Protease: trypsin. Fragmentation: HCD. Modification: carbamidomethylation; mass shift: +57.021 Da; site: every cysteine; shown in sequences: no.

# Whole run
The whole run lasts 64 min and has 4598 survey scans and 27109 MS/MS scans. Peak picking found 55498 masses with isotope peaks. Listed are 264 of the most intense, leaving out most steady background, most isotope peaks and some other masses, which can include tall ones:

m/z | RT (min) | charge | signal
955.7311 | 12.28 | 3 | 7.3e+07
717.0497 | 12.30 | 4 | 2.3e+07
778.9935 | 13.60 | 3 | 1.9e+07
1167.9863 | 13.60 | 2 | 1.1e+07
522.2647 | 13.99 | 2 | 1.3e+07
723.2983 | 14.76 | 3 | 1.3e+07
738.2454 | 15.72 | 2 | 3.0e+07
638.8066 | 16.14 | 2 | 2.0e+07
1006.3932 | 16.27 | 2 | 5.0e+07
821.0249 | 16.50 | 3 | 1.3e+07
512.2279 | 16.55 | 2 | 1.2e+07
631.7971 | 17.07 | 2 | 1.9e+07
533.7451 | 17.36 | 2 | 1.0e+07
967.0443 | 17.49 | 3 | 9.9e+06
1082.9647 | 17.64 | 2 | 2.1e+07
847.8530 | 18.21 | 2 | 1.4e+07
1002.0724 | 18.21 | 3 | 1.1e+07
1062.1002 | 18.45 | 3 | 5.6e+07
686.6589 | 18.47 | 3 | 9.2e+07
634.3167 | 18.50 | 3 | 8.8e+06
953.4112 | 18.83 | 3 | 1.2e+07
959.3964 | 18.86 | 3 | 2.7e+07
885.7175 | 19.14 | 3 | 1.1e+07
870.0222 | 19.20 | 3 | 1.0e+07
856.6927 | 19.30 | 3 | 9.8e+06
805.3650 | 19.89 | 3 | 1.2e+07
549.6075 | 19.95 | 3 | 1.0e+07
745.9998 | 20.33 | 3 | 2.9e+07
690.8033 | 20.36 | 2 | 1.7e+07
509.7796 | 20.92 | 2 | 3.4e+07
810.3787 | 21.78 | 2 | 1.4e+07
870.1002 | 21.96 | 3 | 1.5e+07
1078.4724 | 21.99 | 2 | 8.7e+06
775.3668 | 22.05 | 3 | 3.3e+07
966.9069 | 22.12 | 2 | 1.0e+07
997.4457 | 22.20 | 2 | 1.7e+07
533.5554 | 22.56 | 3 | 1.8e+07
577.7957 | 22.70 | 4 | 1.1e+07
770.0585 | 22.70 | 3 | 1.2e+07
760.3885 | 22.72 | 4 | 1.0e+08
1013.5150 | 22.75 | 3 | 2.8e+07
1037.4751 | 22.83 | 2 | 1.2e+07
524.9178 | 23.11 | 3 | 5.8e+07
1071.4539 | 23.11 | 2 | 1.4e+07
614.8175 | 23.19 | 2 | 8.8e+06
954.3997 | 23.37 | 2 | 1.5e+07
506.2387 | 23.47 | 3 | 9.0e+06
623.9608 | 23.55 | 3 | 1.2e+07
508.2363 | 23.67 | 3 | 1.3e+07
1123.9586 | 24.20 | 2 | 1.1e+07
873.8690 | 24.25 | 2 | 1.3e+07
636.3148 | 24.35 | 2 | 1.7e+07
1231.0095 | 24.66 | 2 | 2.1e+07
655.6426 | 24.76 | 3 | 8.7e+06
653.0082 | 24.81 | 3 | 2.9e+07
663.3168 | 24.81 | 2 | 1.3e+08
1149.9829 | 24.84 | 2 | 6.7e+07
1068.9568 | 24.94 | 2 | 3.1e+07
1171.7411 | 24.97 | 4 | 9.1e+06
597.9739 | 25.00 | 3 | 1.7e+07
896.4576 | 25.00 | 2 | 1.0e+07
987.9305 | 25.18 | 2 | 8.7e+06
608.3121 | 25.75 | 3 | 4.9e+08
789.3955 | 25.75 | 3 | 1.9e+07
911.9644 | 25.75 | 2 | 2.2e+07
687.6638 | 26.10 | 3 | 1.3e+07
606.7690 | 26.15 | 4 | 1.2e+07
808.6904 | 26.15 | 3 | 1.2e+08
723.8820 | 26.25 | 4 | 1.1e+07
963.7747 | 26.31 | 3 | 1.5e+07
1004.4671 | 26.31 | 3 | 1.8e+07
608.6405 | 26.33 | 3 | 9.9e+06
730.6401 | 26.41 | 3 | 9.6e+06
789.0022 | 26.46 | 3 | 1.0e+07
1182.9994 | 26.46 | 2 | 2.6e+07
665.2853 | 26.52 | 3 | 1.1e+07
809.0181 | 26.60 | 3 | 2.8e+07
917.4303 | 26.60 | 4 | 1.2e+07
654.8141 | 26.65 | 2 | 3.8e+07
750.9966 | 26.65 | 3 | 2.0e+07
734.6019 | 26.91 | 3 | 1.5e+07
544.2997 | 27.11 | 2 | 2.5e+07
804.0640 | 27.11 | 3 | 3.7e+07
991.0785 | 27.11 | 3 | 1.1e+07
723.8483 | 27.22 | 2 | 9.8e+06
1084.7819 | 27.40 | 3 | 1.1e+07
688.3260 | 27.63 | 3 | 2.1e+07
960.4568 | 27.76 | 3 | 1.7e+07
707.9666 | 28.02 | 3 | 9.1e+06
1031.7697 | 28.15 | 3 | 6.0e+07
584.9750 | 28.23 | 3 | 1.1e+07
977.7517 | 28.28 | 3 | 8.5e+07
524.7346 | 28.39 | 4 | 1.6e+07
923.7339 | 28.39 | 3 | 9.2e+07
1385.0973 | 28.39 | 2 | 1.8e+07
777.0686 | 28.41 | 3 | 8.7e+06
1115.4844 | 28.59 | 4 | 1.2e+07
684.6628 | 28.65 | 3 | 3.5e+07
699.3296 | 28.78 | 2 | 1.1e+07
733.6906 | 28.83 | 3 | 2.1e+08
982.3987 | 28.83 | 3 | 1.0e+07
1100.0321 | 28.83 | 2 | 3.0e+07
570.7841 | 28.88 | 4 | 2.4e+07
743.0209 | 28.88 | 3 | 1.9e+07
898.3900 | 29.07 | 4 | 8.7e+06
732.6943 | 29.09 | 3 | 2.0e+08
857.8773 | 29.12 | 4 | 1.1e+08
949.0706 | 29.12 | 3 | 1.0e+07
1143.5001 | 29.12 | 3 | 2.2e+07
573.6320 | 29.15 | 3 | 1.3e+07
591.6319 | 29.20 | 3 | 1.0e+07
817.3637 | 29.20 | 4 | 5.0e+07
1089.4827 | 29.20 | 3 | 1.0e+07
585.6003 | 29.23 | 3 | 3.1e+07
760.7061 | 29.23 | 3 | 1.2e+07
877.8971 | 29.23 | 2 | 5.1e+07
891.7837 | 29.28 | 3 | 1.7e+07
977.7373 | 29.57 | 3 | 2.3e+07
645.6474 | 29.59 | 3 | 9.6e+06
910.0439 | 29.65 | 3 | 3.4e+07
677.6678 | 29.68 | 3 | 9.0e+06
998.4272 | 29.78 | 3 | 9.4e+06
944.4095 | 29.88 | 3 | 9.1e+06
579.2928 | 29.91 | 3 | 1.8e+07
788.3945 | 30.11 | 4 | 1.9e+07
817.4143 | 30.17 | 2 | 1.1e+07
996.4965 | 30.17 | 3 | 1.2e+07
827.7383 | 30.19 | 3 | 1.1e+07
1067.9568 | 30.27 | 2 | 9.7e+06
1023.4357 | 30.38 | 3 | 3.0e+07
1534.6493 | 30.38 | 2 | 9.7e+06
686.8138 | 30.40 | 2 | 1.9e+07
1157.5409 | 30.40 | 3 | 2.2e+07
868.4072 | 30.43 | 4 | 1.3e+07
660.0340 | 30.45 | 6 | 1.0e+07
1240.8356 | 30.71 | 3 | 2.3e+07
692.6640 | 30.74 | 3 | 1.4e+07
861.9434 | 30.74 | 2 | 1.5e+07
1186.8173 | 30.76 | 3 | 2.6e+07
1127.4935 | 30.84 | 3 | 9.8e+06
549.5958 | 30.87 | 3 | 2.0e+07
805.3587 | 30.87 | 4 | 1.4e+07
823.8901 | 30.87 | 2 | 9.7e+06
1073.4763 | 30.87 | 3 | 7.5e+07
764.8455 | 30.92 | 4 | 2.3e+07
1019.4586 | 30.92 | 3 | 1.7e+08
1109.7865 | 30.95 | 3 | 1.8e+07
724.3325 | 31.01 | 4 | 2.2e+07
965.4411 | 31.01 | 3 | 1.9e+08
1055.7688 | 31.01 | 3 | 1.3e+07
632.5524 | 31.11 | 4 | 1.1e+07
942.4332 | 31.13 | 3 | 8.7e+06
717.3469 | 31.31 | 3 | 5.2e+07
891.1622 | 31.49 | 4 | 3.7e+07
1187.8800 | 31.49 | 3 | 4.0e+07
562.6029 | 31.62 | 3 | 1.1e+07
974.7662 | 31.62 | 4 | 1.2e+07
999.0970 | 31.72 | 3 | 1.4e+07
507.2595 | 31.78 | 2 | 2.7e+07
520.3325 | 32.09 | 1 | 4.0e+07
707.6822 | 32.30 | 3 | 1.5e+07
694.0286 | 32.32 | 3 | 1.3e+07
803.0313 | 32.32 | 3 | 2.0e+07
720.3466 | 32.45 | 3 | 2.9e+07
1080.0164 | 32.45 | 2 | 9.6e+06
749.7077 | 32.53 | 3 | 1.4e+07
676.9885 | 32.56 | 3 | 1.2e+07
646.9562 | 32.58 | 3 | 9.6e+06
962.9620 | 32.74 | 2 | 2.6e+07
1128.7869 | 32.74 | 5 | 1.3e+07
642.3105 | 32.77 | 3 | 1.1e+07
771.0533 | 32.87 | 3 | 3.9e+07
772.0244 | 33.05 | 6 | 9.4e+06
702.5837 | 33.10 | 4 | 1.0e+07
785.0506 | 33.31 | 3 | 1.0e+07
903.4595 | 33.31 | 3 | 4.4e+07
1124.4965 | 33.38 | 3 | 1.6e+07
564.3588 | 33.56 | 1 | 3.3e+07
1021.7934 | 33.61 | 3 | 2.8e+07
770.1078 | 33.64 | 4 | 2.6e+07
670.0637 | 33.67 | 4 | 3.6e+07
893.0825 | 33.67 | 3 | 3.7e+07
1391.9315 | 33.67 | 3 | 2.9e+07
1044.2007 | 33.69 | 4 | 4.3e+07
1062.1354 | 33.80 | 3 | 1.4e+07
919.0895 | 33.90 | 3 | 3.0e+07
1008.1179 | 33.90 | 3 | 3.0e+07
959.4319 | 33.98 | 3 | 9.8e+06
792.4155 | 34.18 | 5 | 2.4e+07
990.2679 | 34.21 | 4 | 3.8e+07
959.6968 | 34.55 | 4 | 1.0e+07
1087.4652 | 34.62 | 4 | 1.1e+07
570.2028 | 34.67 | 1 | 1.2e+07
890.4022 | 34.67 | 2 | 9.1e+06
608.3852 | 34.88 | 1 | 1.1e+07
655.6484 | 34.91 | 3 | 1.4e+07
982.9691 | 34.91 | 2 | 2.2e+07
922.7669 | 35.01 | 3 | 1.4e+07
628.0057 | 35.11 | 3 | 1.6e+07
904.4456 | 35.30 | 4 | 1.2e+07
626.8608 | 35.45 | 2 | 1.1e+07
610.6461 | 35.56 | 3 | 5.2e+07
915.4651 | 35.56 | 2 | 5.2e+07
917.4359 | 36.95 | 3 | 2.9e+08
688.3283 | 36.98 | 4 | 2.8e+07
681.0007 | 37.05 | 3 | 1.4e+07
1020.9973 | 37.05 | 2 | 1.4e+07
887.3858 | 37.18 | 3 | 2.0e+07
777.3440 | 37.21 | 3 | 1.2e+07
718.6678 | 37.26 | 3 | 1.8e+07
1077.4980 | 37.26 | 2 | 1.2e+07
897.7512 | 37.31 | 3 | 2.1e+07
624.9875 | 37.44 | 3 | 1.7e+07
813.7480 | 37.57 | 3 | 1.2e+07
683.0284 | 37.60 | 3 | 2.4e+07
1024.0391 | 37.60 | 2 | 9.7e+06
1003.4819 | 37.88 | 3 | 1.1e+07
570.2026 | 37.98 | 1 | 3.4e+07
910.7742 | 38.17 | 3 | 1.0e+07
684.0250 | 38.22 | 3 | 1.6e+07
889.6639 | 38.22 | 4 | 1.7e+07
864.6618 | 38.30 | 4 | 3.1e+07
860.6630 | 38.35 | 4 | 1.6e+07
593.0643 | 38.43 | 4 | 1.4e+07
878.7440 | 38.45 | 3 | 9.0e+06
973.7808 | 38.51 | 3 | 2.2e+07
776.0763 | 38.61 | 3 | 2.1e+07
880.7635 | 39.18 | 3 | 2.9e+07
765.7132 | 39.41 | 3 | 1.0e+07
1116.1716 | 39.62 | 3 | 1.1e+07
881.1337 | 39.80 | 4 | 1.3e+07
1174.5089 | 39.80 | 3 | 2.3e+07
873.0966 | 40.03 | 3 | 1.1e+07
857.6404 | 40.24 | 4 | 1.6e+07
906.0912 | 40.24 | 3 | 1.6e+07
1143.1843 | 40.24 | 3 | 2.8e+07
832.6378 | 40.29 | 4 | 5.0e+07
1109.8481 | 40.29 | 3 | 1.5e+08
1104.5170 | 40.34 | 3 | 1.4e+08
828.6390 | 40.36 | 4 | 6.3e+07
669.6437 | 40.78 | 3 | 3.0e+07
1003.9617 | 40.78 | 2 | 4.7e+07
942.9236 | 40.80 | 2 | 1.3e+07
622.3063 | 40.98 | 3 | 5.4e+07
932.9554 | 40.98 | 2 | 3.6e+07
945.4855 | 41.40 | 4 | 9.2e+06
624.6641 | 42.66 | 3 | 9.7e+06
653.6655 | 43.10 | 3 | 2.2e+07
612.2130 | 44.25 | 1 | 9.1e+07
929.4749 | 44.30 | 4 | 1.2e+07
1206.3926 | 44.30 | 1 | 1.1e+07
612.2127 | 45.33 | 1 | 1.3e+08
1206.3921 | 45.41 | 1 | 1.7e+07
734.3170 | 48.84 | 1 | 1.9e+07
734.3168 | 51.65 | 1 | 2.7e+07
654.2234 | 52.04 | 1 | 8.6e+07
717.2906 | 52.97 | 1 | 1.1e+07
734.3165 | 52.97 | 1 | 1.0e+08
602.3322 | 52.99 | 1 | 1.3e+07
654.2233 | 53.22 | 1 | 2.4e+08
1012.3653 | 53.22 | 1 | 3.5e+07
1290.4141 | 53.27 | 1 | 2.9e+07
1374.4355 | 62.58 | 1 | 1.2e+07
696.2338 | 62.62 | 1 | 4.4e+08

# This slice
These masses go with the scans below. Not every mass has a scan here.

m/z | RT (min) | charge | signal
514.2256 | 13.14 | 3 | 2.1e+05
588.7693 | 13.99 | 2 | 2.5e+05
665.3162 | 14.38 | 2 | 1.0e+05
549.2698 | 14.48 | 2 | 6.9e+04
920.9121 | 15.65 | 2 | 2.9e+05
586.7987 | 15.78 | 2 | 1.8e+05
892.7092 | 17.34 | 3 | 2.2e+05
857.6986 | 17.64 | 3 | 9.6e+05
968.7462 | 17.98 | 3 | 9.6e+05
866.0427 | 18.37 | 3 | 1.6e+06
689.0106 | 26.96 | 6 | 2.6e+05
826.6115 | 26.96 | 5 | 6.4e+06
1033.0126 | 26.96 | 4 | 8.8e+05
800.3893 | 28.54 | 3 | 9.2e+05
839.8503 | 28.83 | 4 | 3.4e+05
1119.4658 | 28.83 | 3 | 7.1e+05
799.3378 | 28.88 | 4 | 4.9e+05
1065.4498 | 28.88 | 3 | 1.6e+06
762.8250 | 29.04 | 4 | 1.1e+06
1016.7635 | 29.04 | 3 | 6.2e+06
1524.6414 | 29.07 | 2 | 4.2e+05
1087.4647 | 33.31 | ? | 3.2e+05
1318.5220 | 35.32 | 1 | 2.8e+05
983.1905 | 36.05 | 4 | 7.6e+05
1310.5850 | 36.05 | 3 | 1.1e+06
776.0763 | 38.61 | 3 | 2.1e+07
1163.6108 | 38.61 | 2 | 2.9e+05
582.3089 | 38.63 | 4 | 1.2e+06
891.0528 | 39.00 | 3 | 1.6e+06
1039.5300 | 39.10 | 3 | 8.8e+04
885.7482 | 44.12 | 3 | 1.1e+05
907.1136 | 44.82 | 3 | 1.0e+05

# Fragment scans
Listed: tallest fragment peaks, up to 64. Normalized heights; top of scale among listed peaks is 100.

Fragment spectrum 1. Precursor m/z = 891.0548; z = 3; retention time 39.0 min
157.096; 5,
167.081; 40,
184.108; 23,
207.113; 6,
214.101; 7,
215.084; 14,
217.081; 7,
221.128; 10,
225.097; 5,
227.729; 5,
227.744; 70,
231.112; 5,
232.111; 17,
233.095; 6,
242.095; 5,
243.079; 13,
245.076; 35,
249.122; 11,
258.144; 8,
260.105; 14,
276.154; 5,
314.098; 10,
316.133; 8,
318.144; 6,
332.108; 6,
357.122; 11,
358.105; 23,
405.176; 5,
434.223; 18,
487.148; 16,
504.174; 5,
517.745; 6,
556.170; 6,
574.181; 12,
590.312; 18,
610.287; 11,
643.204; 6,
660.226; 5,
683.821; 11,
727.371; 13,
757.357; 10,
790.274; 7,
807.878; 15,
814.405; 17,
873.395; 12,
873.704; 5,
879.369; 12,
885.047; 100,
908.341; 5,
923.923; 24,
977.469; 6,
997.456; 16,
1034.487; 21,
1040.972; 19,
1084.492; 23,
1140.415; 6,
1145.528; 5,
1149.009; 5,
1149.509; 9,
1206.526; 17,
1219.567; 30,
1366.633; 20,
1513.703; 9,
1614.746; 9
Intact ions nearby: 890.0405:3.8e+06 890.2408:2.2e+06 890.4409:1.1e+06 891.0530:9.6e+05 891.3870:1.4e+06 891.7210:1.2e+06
Peak identities: y2 (276.154), y4 (434.223), y6 (590.312), y7 (727.371), y8 (814.405), y9 (977.469), y10 (1034.487), y10(2+) (517.745), y12 (1219.567), y12(2+) (610.287), y13 (1366.633), y13(2+) (683.821), y14 (1513.703), y14(2+) (757.357), y15 (1614.746), y15(2+) (807.878), y16(2+) (873.395), y17(2+) (923.923), y18(2+) (997.456), y19(2+) (1040.972), y20(2+) (1084.492), y21(2+) (1149.009), y22(2+) (1206.526), b2 (260.105), b4 (504.174), y2-18 (258.144), y11-17 (1145.528), b2-18 (242.095), b2-17 (243.079), b3-18 (357.122), b3-17 (358.105), b4-17 (487.148), b5-17 (574.181), b6-18 (660.226), b8-18 (908.341), a2 (232.111), precursor-18(3+) (885.047), int. GV (157.096), int. TM-18 (215.084), int. ES (217.081), int. FT-28 (221.128), int. SH (225.097), int. FT-18 (231.112), int. TM (233.095), int. DE (245.076), int. FT (249.122), int. DES-18 (314.098), int. DES (332.108), y21(2+) iso1 (1149.509)
Best match: QMDESSFTMTFFGQGYSHGVSAEK
How sure: 0.99

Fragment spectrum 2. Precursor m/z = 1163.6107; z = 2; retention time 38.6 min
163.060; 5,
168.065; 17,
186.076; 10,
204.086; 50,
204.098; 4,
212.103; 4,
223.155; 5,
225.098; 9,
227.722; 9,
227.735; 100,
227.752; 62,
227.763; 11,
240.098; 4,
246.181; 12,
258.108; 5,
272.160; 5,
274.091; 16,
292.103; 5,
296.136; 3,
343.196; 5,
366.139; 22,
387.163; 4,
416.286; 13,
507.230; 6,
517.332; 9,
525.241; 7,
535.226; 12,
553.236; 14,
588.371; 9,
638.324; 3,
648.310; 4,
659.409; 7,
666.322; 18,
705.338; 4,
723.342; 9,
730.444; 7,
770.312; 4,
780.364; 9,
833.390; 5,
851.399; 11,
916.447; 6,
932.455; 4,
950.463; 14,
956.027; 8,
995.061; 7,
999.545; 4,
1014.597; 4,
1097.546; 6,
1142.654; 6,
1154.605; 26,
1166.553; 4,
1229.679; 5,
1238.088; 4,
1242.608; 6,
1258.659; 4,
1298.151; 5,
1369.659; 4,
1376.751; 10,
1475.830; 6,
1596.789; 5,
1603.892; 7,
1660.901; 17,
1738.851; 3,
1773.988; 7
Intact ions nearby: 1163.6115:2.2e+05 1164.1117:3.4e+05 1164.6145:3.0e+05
Peak identities: y2 (246.181), y4 (416.286), y5 (517.332), y6 (588.371), y7 (659.409), y8 (730.444), y11 (1014.597), y13 (1142.654), y14 (1229.679), y15 (1376.751), y16 (1475.830), y18 (1603.892), y19 (1660.901), y20 (1773.988), y21(2+) (956.027), y22(2+) (999.545), b2 (258.108), b5 (553.236), b6 (666.322), b7 (723.342), b8 (780.364), b9 (851.399), b10 (950.463), b11 (1097.546), b15 (1369.659), b17 (1596.789), b19 (1738.851), b2-18 (240.098), b5-18 (535.226), b6-18 (648.310), b7-18 (705.338), b9-18 (833.390), b10-18 (932.455), b12-18 (1166.553), a5 (525.241), a6 (638.324), precursor-18(2+) (1154.605), int. SH (225.098), int. TGL (272.160), int. ASH (296.136), int. ATGL (343.196)
Best match: EQASHLGGAVFSGAGNIAAATGLVK
How sure: 0.99

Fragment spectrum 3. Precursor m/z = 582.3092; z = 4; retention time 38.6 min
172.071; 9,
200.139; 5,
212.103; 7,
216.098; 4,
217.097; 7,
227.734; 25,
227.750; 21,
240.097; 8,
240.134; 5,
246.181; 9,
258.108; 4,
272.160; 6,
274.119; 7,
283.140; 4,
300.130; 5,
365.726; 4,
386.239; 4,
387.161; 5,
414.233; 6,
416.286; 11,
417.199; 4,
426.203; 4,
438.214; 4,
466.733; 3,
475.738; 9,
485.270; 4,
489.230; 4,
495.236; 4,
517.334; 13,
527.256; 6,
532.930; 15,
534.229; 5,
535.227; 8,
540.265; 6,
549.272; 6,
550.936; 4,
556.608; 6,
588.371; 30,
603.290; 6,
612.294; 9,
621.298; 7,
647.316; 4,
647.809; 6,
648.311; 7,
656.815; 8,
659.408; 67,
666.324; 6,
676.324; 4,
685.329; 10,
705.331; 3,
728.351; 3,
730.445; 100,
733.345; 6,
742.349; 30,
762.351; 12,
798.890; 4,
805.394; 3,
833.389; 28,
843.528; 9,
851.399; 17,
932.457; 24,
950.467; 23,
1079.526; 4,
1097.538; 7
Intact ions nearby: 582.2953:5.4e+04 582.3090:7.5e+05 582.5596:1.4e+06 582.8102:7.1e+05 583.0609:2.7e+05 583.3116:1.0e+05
The same neutral mass as scan 2, at another charge and at about the same time. Recurring here: that scan's b10, b11, y2, y4, y5, y6, y7 and y8.
Peak identities: y2 (246.181), y4 (416.286), y5 (517.334), y6 (588.371), y7 (659.408), y8 (730.445), y8(2+) (365.726), y9 (843.528), b2 (258.108), b6 (666.324), b9 (851.399), b9(2+) (426.203), b10 (950.467), b10(2+) (475.738), b11 (1097.538), b11(2+) (549.272), b13(2+) (621.298), b14(2+) (656.815), b15(2+) (685.329), b16(2+) (742.349), b17(2+) (798.890), b2-18 (240.097), b5-18 (535.227), b6-18 (648.311), b7-18 (705.331), b8-18 (762.351), b9-18 (833.389), b9-18(2+) (417.199), b10-18 (932.457), b10-18(2+) (466.733), b11-18 (1079.526), b11-18(2+) (540.265), b13-18(2+) (612.294), b14-18(2+) (647.809), b15-18(2+) (676.324), b16-18(2+) (733.345), int. GN (172.071), int. SGA (216.098), int. TGL (272.160), int. GAGN (300.130)
Best match: EQASHLGGAVFSGAGNIAAATGLVK
How sure: 0.99

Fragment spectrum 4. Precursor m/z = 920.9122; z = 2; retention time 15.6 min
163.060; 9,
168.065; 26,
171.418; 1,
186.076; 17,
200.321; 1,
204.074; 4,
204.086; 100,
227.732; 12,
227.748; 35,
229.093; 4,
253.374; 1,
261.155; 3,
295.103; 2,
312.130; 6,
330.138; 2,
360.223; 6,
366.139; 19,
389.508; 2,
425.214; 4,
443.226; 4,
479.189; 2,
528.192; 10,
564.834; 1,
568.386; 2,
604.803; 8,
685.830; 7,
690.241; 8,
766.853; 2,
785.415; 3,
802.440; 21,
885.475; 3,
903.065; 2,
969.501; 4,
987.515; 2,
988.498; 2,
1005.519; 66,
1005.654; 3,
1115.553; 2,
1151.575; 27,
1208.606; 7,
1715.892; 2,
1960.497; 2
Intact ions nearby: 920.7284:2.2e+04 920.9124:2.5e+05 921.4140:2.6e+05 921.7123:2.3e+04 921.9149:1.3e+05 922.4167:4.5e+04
Peak identities: y2 (261.155), y3 (360.223), b2 (229.093), b3 (330.138), b4 (443.226), b3-18 (312.130), b4-18 (425.214), HexNAc-2H2O (168.065), HexNAc-H2O (186.076), HexNAc (204.086), HexHexNAc (366.139), Hex2HexNAc (528.192), Y2(2+) (604.803), Y3(2+) (685.830), Y4(2+) (766.853), Y0 (802.440), Y1 (1005.519), Y1+Fuc (1151.575), Y2 (1208.606)
Best match: N[Glycan:HexNAc2Hex3Fuc1]NTIVNK
How sure: 0.90

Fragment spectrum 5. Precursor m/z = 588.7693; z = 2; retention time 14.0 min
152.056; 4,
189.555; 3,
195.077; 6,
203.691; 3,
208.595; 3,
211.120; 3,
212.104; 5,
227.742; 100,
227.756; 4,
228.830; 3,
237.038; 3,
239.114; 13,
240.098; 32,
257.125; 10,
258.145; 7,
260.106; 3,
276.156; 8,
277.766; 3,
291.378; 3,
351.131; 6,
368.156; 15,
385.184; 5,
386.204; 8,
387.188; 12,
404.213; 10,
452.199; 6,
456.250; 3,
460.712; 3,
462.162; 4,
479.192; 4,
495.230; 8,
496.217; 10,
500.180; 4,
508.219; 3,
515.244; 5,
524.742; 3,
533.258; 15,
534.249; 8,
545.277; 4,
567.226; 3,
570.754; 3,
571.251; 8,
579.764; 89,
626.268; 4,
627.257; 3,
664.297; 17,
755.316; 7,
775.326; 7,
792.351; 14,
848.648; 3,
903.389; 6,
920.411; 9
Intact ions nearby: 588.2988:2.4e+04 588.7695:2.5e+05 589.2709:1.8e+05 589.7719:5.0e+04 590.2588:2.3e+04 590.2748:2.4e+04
Peak identities: y2 (276.156), y3 (404.213), y4 (533.258), y5 (664.297), y6 (792.351), y7 (920.411), y7(2+) (460.712), y8(2+) (524.742), b2 (257.125), b3 (385.184), y2-18 (258.145), y3-18 (386.204), y3-17 (387.188), y4-18 (515.244), y6-17 (775.326), y7-17 (903.389), y7-17(2+) (452.199), b2-18 (239.114), b2-17 (240.098), b3-17 (368.156), b4-18 (495.230), b4-17 (496.217), b5-18 (626.268), b5-17 (627.257), b6-18 (755.316), precursor-18(2+) (579.764), int. QM (260.106)
Best match: QQQQMEQEK
How sure: 0.99

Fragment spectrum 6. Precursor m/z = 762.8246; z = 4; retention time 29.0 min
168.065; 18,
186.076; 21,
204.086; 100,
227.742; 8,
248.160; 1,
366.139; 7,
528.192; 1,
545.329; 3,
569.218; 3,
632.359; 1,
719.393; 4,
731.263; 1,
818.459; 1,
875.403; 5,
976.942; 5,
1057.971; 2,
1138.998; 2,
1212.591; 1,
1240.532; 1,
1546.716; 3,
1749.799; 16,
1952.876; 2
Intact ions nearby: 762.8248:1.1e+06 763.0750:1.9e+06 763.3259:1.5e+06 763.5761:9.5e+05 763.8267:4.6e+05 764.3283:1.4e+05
Peak identities: y2 (248.160), y5 (545.329), y6 (632.359), y7 (719.393), y8 (818.459), y11 (1212.591), HexNAc-2H2O (168.065), HexNAc-H2O (186.076), HexNAc (204.086), HexHexNAc (366.139), Hex2HexNAc (528.192), Y1(2+) (875.403), Y2(2+) (976.942), Y3(2+) (1057.971), Y4(2+) (1138.998), Y0 (1546.716), Y1 (1749.799), Y2 (1952.876)
Best match: GN[Glycan:HexNAc5Hex3]YSCFVSSPSITK
How sure: 0.90

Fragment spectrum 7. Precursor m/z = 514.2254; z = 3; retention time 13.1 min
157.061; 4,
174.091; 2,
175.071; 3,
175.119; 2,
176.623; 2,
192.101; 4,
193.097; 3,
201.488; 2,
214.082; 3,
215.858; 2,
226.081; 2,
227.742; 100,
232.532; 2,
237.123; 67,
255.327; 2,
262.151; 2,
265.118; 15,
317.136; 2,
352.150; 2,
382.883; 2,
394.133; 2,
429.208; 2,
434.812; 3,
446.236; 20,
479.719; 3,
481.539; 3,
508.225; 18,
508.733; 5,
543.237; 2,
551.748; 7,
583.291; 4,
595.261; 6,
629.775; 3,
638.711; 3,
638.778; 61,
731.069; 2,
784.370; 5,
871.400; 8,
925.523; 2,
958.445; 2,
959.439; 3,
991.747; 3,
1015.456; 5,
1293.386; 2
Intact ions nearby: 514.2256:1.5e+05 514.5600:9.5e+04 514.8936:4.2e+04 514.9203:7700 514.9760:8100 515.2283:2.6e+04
Peak identities: y1 (175.119), y2 (262.151), y4 (446.236), y5 (583.291), y8 (784.370), y9 (871.400), y10(2+) (479.719), y11 (1015.456), y11(2+) (508.225), y12(2+) (551.748), y13(2+) (595.261), y14(2+) (638.778), b2 (265.118), b3 (352.150), y4-17 (429.208), y12-17(2+) (543.237), y14-18(2+) (629.775), a2 (237.123), int. SS-18 (157.061), int. SS (175.071)
Best match: TYSSSGSSGGSHPSSR
How sure: 0.99

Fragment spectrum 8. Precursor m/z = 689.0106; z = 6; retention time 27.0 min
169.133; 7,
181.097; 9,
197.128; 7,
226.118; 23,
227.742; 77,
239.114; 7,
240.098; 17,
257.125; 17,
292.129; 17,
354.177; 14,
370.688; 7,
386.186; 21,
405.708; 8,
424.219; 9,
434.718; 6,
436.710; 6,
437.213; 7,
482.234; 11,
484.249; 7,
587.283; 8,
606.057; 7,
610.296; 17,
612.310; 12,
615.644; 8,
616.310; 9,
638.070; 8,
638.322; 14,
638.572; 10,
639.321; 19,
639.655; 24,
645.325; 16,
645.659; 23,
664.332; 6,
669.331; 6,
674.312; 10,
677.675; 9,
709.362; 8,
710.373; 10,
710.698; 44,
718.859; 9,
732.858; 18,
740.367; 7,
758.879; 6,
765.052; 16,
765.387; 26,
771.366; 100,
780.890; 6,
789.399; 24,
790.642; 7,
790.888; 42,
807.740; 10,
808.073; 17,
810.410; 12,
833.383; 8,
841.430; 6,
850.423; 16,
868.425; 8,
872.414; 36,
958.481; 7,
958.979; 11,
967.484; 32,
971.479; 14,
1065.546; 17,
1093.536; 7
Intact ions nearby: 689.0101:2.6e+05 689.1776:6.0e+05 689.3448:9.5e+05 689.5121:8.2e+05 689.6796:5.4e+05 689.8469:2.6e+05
Peak identities: y4 (424.219), y5 (587.283), y6 (674.312), y7 (771.366), y7(2+) (386.186), y8 (872.414), y8(2+) (436.710), y9 (971.479), y14(2+) (790.888), b4 (484.249), b5 (612.310), b6 (740.367), b6(2+) (370.688), b7 (868.425), b7(2+) (434.718), b9 (1093.536), b11(2+) (664.332), b12(2+) (732.858), b13(2+) (789.399), b17(2+) (967.484), b17(3+) (645.325), b18(3+) (677.675), b19(2+) (1065.546), b19(3+) (710.698), b20(3+) (765.052), b21(3+) (807.740), b22(3+) (850.423), y12-18(2+) (669.331), b13-17(2+) (780.890), b17-18(2+) (958.481), b17-17(2+) (958.979), int. PV-28 (169.133), int. PV (197.128), int. QP (226.118), int. QQ (257.125), int. YQ (292.129), int. QQP (354.177), int. QQQP (482.234), int. PQQQQ (610.296), int. PVYQQ (616.310), int. PQQQQV (709.362), int. PQPHHI (710.373), b17(3+) iso1 (645.659), b20(3+) iso1 (765.387), b21(3+) iso1 (808.073)
Best match: RPTEQQQPQPHHIPTSAPVYQQPQQQQVTPSYGGYK
How sure: 0.99

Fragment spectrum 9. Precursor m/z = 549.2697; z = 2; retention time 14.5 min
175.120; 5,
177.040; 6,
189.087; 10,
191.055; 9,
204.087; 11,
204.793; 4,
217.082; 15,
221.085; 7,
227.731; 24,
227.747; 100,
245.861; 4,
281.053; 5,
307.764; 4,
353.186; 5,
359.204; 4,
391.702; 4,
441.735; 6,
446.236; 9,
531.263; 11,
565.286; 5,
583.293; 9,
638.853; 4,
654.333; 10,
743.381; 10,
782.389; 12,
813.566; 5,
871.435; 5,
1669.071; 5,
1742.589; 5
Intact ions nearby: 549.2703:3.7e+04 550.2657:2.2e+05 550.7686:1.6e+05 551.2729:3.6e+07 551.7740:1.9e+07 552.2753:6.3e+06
Peak identities: y1 (175.120), y3 (359.204), y4 (446.236), y5 (583.293), y6 (654.333), y7 (782.389), y7(2+) (391.702), b2 (217.082), y5-18 (565.286), a2 (189.087)
Best match: SEVQAHSPSR
How sure: 0.99

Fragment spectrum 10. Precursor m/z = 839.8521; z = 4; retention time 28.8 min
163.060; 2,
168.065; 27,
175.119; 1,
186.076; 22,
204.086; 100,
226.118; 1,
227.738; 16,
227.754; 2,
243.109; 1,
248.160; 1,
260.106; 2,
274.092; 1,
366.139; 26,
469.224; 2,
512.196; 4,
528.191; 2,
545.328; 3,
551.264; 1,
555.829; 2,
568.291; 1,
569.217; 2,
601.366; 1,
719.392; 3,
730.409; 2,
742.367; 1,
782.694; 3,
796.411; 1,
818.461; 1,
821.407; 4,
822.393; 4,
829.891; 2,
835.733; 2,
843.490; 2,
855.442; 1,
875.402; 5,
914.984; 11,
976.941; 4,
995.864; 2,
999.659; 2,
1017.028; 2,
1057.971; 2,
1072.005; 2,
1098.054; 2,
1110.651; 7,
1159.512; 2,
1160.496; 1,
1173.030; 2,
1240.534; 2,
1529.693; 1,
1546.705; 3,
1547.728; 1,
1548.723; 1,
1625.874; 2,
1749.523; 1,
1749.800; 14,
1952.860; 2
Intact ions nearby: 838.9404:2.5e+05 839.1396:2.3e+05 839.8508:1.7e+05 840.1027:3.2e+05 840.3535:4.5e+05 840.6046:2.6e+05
Peak identities: y2 (248.160), y5 (545.328), y7 (719.392), y8 (818.461), HexNAc-2H2O (168.065), HexNAc-H2O (186.076), HexNAc (204.086), HexHexNAc (366.139), HexHexNAcFuc (512.196), Hex2HexNAc (528.191), Y1(2+) (875.402), Y2(2+) (976.941), Y3(2+) (1057.971), Y0 (1546.705), Y1 (1749.800), Y2 (1952.860)
Best match: GN[Glycan:HexNAc5Hex4Fuc1]YSCFVSSPSITK
How sure: 0.90

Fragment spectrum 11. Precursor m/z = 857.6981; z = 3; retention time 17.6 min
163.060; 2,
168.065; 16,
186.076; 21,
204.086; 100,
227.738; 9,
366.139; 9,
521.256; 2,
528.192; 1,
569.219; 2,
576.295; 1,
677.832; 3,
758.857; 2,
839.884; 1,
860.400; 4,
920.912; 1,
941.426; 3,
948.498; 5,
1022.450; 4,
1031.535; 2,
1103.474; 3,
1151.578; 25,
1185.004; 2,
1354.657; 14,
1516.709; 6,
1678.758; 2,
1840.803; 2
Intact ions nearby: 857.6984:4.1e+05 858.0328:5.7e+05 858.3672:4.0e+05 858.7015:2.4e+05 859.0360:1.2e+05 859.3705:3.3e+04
Peak identities: nothing assigned
Best match: unknown

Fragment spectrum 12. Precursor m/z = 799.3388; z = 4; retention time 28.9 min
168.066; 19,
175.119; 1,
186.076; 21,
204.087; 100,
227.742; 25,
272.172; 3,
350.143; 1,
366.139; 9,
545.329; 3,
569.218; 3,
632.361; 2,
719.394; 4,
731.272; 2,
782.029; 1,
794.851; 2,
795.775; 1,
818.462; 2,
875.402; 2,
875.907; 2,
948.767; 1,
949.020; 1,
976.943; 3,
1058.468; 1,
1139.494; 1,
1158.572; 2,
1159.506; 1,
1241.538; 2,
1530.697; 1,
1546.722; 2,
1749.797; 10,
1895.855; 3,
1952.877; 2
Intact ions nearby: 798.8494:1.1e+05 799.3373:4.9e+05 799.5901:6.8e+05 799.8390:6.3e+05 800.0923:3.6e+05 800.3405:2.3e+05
Peak identities: y5 (545.329), y6 (632.361), y7 (719.394), y8 (818.462), HexNAc-2H2O (168.066), HexNAc-H2O (186.076), HexNAc (204.087), HexHexNAc (366.139), Y1(2+) (875.402), Y2(2+) (976.943), Y0 (1546.722), Y1 (1749.797), Y1+Fuc (1895.855), Y2 (1952.877), Y1(2+) iso1 (875.907)
Best match: GN[Glycan:HexNAc5Hex3Fuc1]YSCFVSSPSITK
How sure: 0.90

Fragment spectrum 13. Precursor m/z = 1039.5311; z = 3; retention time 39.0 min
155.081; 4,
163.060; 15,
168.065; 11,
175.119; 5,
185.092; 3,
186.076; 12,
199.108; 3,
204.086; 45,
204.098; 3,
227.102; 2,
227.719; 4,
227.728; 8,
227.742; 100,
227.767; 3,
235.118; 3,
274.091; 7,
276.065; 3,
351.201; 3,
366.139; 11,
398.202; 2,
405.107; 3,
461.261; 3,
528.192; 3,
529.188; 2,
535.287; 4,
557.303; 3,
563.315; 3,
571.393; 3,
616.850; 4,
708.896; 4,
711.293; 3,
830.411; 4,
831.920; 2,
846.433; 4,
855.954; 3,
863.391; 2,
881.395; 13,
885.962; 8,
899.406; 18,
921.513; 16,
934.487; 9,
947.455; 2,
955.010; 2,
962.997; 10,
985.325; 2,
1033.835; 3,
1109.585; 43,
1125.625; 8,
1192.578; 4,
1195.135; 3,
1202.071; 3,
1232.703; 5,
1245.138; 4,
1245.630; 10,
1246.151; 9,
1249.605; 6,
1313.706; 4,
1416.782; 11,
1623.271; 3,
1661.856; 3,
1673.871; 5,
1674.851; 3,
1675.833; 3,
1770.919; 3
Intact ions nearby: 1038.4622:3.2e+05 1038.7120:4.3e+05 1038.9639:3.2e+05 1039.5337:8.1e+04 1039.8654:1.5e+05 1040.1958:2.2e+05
Peak identities: y1 (175.119), y5 (557.303), y9 (921.513), y9(2+) (461.261), y12 (1232.703), y12(2+) (616.850), y14 (1416.782), y14(2+) (708.896), y16 (1673.871), y17 (1770.919), y17(2+) (885.962), y18(2+) (934.487), y19(2+) (962.997), y22(2+) (1109.585), b10 (899.406), b13 (1192.578), b14 (1249.605), b8-18 (711.293), b10-18 (881.395), int. PPVG (351.201), int. PTLPGP (563.315)
Best match: GSGTPEAEGLPPVGPPPCPSPTLPGPLPTPSR
How sure: 0.90

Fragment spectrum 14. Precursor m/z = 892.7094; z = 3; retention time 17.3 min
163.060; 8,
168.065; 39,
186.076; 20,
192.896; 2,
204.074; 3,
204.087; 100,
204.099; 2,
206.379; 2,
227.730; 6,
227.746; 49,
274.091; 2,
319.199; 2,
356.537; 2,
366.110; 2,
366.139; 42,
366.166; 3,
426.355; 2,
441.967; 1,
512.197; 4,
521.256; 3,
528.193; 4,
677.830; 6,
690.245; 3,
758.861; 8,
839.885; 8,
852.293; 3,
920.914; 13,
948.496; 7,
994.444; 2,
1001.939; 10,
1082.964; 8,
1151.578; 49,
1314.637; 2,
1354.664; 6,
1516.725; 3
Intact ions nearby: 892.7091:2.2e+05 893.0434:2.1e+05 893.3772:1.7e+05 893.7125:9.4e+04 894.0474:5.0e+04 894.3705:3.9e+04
Peak identities: y3 (319.199), y5 (521.256), HexNAc-2H2O (168.065), HexNAc-H2O (186.076), HexNAc (204.087), HexHexNAc (366.139), HexHexNAcFuc (512.197), Hex2HexNAc (528.193), Y2(2+) (677.830), Y3(2+) (758.861), Y4(2+) (839.885), Y5(2+) (920.914), Y0 (948.496), Y1 (1151.578), Y2 (1354.664), Y3 (1516.725)
Best match: ITN[Glycan:HexNAc3Hex6Fuc1]VSDATK
How sure: 0.90

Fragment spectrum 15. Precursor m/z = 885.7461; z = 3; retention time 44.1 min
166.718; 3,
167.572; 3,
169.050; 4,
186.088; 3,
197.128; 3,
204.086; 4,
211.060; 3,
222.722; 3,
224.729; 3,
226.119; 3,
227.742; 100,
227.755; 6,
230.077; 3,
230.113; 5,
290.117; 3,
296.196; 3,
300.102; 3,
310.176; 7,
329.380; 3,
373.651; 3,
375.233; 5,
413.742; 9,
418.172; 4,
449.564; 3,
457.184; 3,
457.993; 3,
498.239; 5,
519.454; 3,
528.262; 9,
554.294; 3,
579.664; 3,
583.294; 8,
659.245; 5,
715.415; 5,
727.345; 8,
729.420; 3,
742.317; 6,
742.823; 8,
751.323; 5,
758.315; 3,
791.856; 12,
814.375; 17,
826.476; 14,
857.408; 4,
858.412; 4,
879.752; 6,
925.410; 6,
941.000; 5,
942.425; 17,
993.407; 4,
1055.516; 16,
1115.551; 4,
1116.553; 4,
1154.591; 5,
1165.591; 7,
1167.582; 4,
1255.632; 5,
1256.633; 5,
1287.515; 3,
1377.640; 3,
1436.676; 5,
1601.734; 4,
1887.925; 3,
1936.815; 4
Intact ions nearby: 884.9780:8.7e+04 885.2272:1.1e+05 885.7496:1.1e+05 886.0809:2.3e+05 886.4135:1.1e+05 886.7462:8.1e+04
Peak identities: y2 (310.176), y4 (498.239), y6 (727.345), y7 (814.375), y8 (942.425), y9 (1055.516), y9(2+) (528.262), y10 (1154.591), y11 (1255.632), b3 (290.117), b5 (418.172), b12 (1287.515), y8-17 (925.410), b6-18 (457.184), precursor-18(3+) (879.752), int. GAG (186.088), y11 iso1 (1256.633)
Best match: SAMGAGFCYINDLTVIQSTQGMYK
How sure: 0.90

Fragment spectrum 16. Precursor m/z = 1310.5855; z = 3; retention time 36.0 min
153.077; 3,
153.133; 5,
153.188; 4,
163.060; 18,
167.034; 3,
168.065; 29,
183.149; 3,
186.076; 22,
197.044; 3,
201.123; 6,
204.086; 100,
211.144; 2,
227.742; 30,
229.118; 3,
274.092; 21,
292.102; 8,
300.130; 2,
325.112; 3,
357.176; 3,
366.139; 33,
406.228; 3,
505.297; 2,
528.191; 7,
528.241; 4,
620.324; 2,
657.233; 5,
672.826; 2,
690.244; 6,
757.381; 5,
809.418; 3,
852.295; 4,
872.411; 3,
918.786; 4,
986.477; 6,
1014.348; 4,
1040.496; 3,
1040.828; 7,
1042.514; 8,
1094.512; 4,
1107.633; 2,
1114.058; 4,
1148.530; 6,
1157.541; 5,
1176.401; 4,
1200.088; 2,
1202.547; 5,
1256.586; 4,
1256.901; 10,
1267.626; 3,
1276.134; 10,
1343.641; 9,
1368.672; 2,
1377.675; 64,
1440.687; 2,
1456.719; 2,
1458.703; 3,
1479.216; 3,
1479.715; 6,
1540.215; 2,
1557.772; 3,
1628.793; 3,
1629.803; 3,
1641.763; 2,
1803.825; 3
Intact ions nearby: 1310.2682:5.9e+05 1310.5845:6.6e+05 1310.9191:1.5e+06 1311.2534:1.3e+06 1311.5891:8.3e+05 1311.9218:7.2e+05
Peak identities: y4 (406.228), y5 (505.297), y6 (620.324), y7 (757.381), y8 (872.411), y10 (1042.514), y11 (1157.541), y13 (1343.641), y14 (1456.719), y15 (1557.772), b2 (229.118), b3 (357.176), b5 (528.241), b8 (809.418), a2 (201.123), HexNAc-2H2O (168.065), HexNAc-H2O (186.076), HexNAc (204.086), HexHexNAc (366.139), Hex2HexNAc (528.191), Y1(3+) (918.786), Y2(3+) (986.477), Y3(3+) (1040.496), Y4(3+) (1094.512), Y5(3+) (1148.530), Y0(2+) (1276.134), Y2(2+) (1479.216), int. PI-28 (183.149), int. PI (211.144), int. QGN (300.130), Y3(3+) iso1 (1040.828), Y2(2+) iso1 (1479.715)
Best match: DLQGNPIANATISVDGIDHDVTSAK plus an N-glycan near 1378 Da; its composition is open
How sure: 0.90

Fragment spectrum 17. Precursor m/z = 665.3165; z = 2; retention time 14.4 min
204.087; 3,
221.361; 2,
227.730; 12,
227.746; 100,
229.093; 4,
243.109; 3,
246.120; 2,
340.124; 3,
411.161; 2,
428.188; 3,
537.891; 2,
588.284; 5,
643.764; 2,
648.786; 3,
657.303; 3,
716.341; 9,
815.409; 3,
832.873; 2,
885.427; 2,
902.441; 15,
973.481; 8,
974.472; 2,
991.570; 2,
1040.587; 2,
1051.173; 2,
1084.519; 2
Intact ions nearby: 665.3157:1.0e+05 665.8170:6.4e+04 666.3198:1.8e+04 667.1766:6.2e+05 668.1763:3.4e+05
Peak identities: y6 (588.284), y7 (716.341), y8 (815.409), y9 (902.441), y10 (973.481), b3 (229.093), b5 (428.188), y11-17 (1084.519), b4-17 (340.124), b5-17 (411.161), int. GNA (243.109)
Best match: GGNQASVQNGNAGR
How sure: 0.90

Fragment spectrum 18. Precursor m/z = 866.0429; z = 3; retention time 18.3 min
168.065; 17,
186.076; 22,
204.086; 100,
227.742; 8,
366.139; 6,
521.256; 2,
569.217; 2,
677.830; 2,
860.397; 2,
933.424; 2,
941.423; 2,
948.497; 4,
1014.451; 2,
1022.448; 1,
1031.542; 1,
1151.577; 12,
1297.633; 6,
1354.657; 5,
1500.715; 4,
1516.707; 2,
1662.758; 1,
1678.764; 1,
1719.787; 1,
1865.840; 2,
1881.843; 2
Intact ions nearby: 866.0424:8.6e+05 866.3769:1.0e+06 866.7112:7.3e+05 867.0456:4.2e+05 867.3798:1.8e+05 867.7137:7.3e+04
Peak identities: nothing assigned
Best match: unknown

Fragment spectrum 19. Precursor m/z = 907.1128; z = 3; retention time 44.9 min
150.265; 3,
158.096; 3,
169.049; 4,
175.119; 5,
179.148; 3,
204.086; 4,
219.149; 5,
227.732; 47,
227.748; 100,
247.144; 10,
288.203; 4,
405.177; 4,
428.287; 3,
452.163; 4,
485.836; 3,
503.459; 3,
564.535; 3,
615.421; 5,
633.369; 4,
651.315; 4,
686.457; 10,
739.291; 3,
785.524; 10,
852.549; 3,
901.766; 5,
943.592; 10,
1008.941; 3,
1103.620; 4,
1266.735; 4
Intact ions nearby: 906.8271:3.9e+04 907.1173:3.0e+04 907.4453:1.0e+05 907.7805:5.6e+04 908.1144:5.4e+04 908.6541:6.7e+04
Peak identities: y1 (175.119), y2 (288.203), y5 (615.421), y6 (686.457), y7 (785.524), y9 (943.592), y10 (1103.620), b2 (247.144), b5 (651.315), a2 (219.149), int. FEQ (405.177), int. YQC (452.163)
Best match: VFFEQGTYQCLENCGTVALTIIR
How sure: 0.90

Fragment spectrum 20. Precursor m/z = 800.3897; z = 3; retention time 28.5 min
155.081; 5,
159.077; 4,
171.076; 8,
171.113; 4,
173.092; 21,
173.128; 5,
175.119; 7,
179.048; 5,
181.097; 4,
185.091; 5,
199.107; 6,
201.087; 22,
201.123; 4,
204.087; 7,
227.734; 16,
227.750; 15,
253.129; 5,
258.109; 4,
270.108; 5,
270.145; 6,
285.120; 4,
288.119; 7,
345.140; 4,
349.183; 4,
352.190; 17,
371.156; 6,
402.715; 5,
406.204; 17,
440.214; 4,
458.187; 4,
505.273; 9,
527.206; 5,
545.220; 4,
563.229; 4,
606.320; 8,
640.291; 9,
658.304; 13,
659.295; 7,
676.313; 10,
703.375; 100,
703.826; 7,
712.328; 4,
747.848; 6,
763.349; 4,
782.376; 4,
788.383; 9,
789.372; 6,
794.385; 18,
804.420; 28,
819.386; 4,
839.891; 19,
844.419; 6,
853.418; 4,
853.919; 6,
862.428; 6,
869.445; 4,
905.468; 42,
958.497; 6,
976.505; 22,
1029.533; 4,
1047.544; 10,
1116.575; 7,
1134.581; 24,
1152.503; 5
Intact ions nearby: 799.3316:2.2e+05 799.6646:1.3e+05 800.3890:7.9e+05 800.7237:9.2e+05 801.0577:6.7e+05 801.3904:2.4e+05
Peak identities: y1 (175.119), y3 (349.183), y4 (406.204), y5 (505.273), y6 (606.320), y7 (703.375), y7(2+) (352.190), y8 (804.420), y8(2+) (402.715), y9 (905.468), y10 (976.505), y11 (1047.544), y12 (1134.581), y18(2+) (862.428), b2 (201.087), b3 (288.119), b6 (563.229), b7 (676.313), b8 (763.349), b12 (1152.503), y10-18 (958.497), y11-18 (1029.533), y12-18 (1116.575), y18-18(2+) (853.418), y18-17(2+) (853.919), b3-18 (270.108), b4-18 (371.156), b5-18 (458.187), b6-18 (545.220), b7-18 (658.304), a2 (173.092), precursor-18(3+) (794.385), int. SA (159.077), int. TP-28 (171.113), int. SI-28 (173.128), int. TP-18 (181.097), int. TP (199.107), int. SI (201.123)
Best match: AESTSSISSTNSLSAATTPTVGSSR
How sure: 0.99

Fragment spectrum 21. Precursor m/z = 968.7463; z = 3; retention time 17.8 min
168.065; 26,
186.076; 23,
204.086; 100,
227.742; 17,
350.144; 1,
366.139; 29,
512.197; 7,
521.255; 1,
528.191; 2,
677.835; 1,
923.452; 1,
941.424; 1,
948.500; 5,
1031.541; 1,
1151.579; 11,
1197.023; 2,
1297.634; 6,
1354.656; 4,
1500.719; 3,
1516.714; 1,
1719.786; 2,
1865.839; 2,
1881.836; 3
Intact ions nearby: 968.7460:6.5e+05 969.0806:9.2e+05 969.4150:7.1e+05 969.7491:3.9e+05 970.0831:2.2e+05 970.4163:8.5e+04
Peak identities: nothing assigned
Best match: not identified

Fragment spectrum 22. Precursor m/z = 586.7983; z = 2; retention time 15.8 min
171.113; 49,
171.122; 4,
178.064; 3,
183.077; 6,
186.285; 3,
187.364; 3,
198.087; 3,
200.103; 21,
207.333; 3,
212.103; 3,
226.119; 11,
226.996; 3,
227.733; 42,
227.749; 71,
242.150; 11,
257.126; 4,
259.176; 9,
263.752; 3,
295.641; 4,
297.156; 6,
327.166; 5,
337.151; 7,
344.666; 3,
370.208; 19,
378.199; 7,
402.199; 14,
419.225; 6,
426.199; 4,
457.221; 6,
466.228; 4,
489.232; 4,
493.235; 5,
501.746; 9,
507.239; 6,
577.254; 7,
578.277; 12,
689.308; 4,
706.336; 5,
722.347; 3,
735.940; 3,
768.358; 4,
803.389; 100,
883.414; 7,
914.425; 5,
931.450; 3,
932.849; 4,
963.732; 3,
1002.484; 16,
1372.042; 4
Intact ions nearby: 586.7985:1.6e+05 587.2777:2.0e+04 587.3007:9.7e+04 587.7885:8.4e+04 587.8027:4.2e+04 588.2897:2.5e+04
Peak identities: y4 (378.199), y5 (507.239), y6 (578.277), y7 (706.336), y8 (803.389), y8(2+) (402.199), y9 (931.450), y9(2+) (466.228), y10 (1002.484), y10(2+) (501.746), b2 (171.113), b3 (242.150), b4 (370.208), y5-18 (489.232), y7-17 (689.308), y7-18(2+) (344.666), y9-17 (914.425), y9-18(2+) (457.221), y10-17(2+) (493.235), int. AQ (200.103), int. QP (226.119), int. AQP (297.156), int. PQAE (426.199)
Best match: AVAQPQAEGSSK
How sure: 0.99

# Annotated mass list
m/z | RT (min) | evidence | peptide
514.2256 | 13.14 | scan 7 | TYSSSGSSGGSHPSSR
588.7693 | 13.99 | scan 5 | QQQQMEQEK
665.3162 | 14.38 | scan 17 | GGNQASVQNGNAGR
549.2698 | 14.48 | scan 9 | SEVQAHSPSR
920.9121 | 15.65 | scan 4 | N[Glycan:HexNAc2Hex3Fuc1]NTIVNK
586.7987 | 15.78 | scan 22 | AVAQPQAEGSSK
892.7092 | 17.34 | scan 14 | ITN[Glycan:HexNAc3Hex6Fuc1]VSDATK
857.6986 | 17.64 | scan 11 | no label
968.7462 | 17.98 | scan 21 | no label
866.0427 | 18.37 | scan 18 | no label
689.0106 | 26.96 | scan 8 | RPTEQQQPQPHHIPTSAPVYQQPQQQQVTPSYGGYK
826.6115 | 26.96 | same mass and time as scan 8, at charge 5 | RPTEQQQPQPHHIPTSAPVYQQPQQQQVTPSYGGYK
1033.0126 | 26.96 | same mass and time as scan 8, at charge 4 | RPTEQQQPQPHHIPTSAPVYQQPQQQQVTPSYGGYK
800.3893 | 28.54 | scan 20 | AESTSSISSTNSLSAATTPTVGSSR
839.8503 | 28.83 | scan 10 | GN[Glycan:HexNAc5Hex4Fuc1]YSCFVSSPSITK
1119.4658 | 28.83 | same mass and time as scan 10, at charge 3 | GN[Glycan:HexNAc5Hex4Fuc1]YSCFVSSPSITK
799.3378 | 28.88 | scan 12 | GN[Glycan:HexNAc5Hex3Fuc1]YSCFVSSPSITK
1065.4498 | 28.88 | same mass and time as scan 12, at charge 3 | GN[Glycan:HexNAc5Hex3Fuc1]YSCFVSSPSITK
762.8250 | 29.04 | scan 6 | GN[Glycan:HexNAc5Hex3]YSCFVSSPSITK
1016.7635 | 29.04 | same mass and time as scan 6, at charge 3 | GN[Glycan:HexNAc5Hex3]YSCFVSSPSITK
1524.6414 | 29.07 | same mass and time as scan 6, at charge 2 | GN[Glycan:HexNAc5Hex3]YSCFVSSPSITK
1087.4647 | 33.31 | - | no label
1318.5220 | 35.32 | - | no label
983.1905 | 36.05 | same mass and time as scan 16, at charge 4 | DLQGNPIANATISVDGIDHDVTSAK plus an N-glycan near 1378 Da; its composition is open
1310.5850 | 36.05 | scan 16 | DLQGNPIANATISVDGIDHDVTSAK, glycosylated (about 1378 Da of glycan, composition uncertain)
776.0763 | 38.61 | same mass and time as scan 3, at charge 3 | EQASHLGGAVFSGAGNIAAATGLVK
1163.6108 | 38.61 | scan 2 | EQASHLGGAVFSGAGNIAAATGLVK
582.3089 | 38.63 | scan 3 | EQASHLGGAVFSGAGNIAAATGLVK
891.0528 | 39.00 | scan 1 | QMDESSFTMTFFGQGYSHGVSAEK
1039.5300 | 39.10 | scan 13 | GSGTPEAEGLPPVGPPPCPSPTLPGPLPTPSR
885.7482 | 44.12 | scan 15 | SAMGAGFCYINDLTVIQSTQGMYK
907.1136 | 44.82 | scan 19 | VFFEQGTYQCLENCGTVALTIIR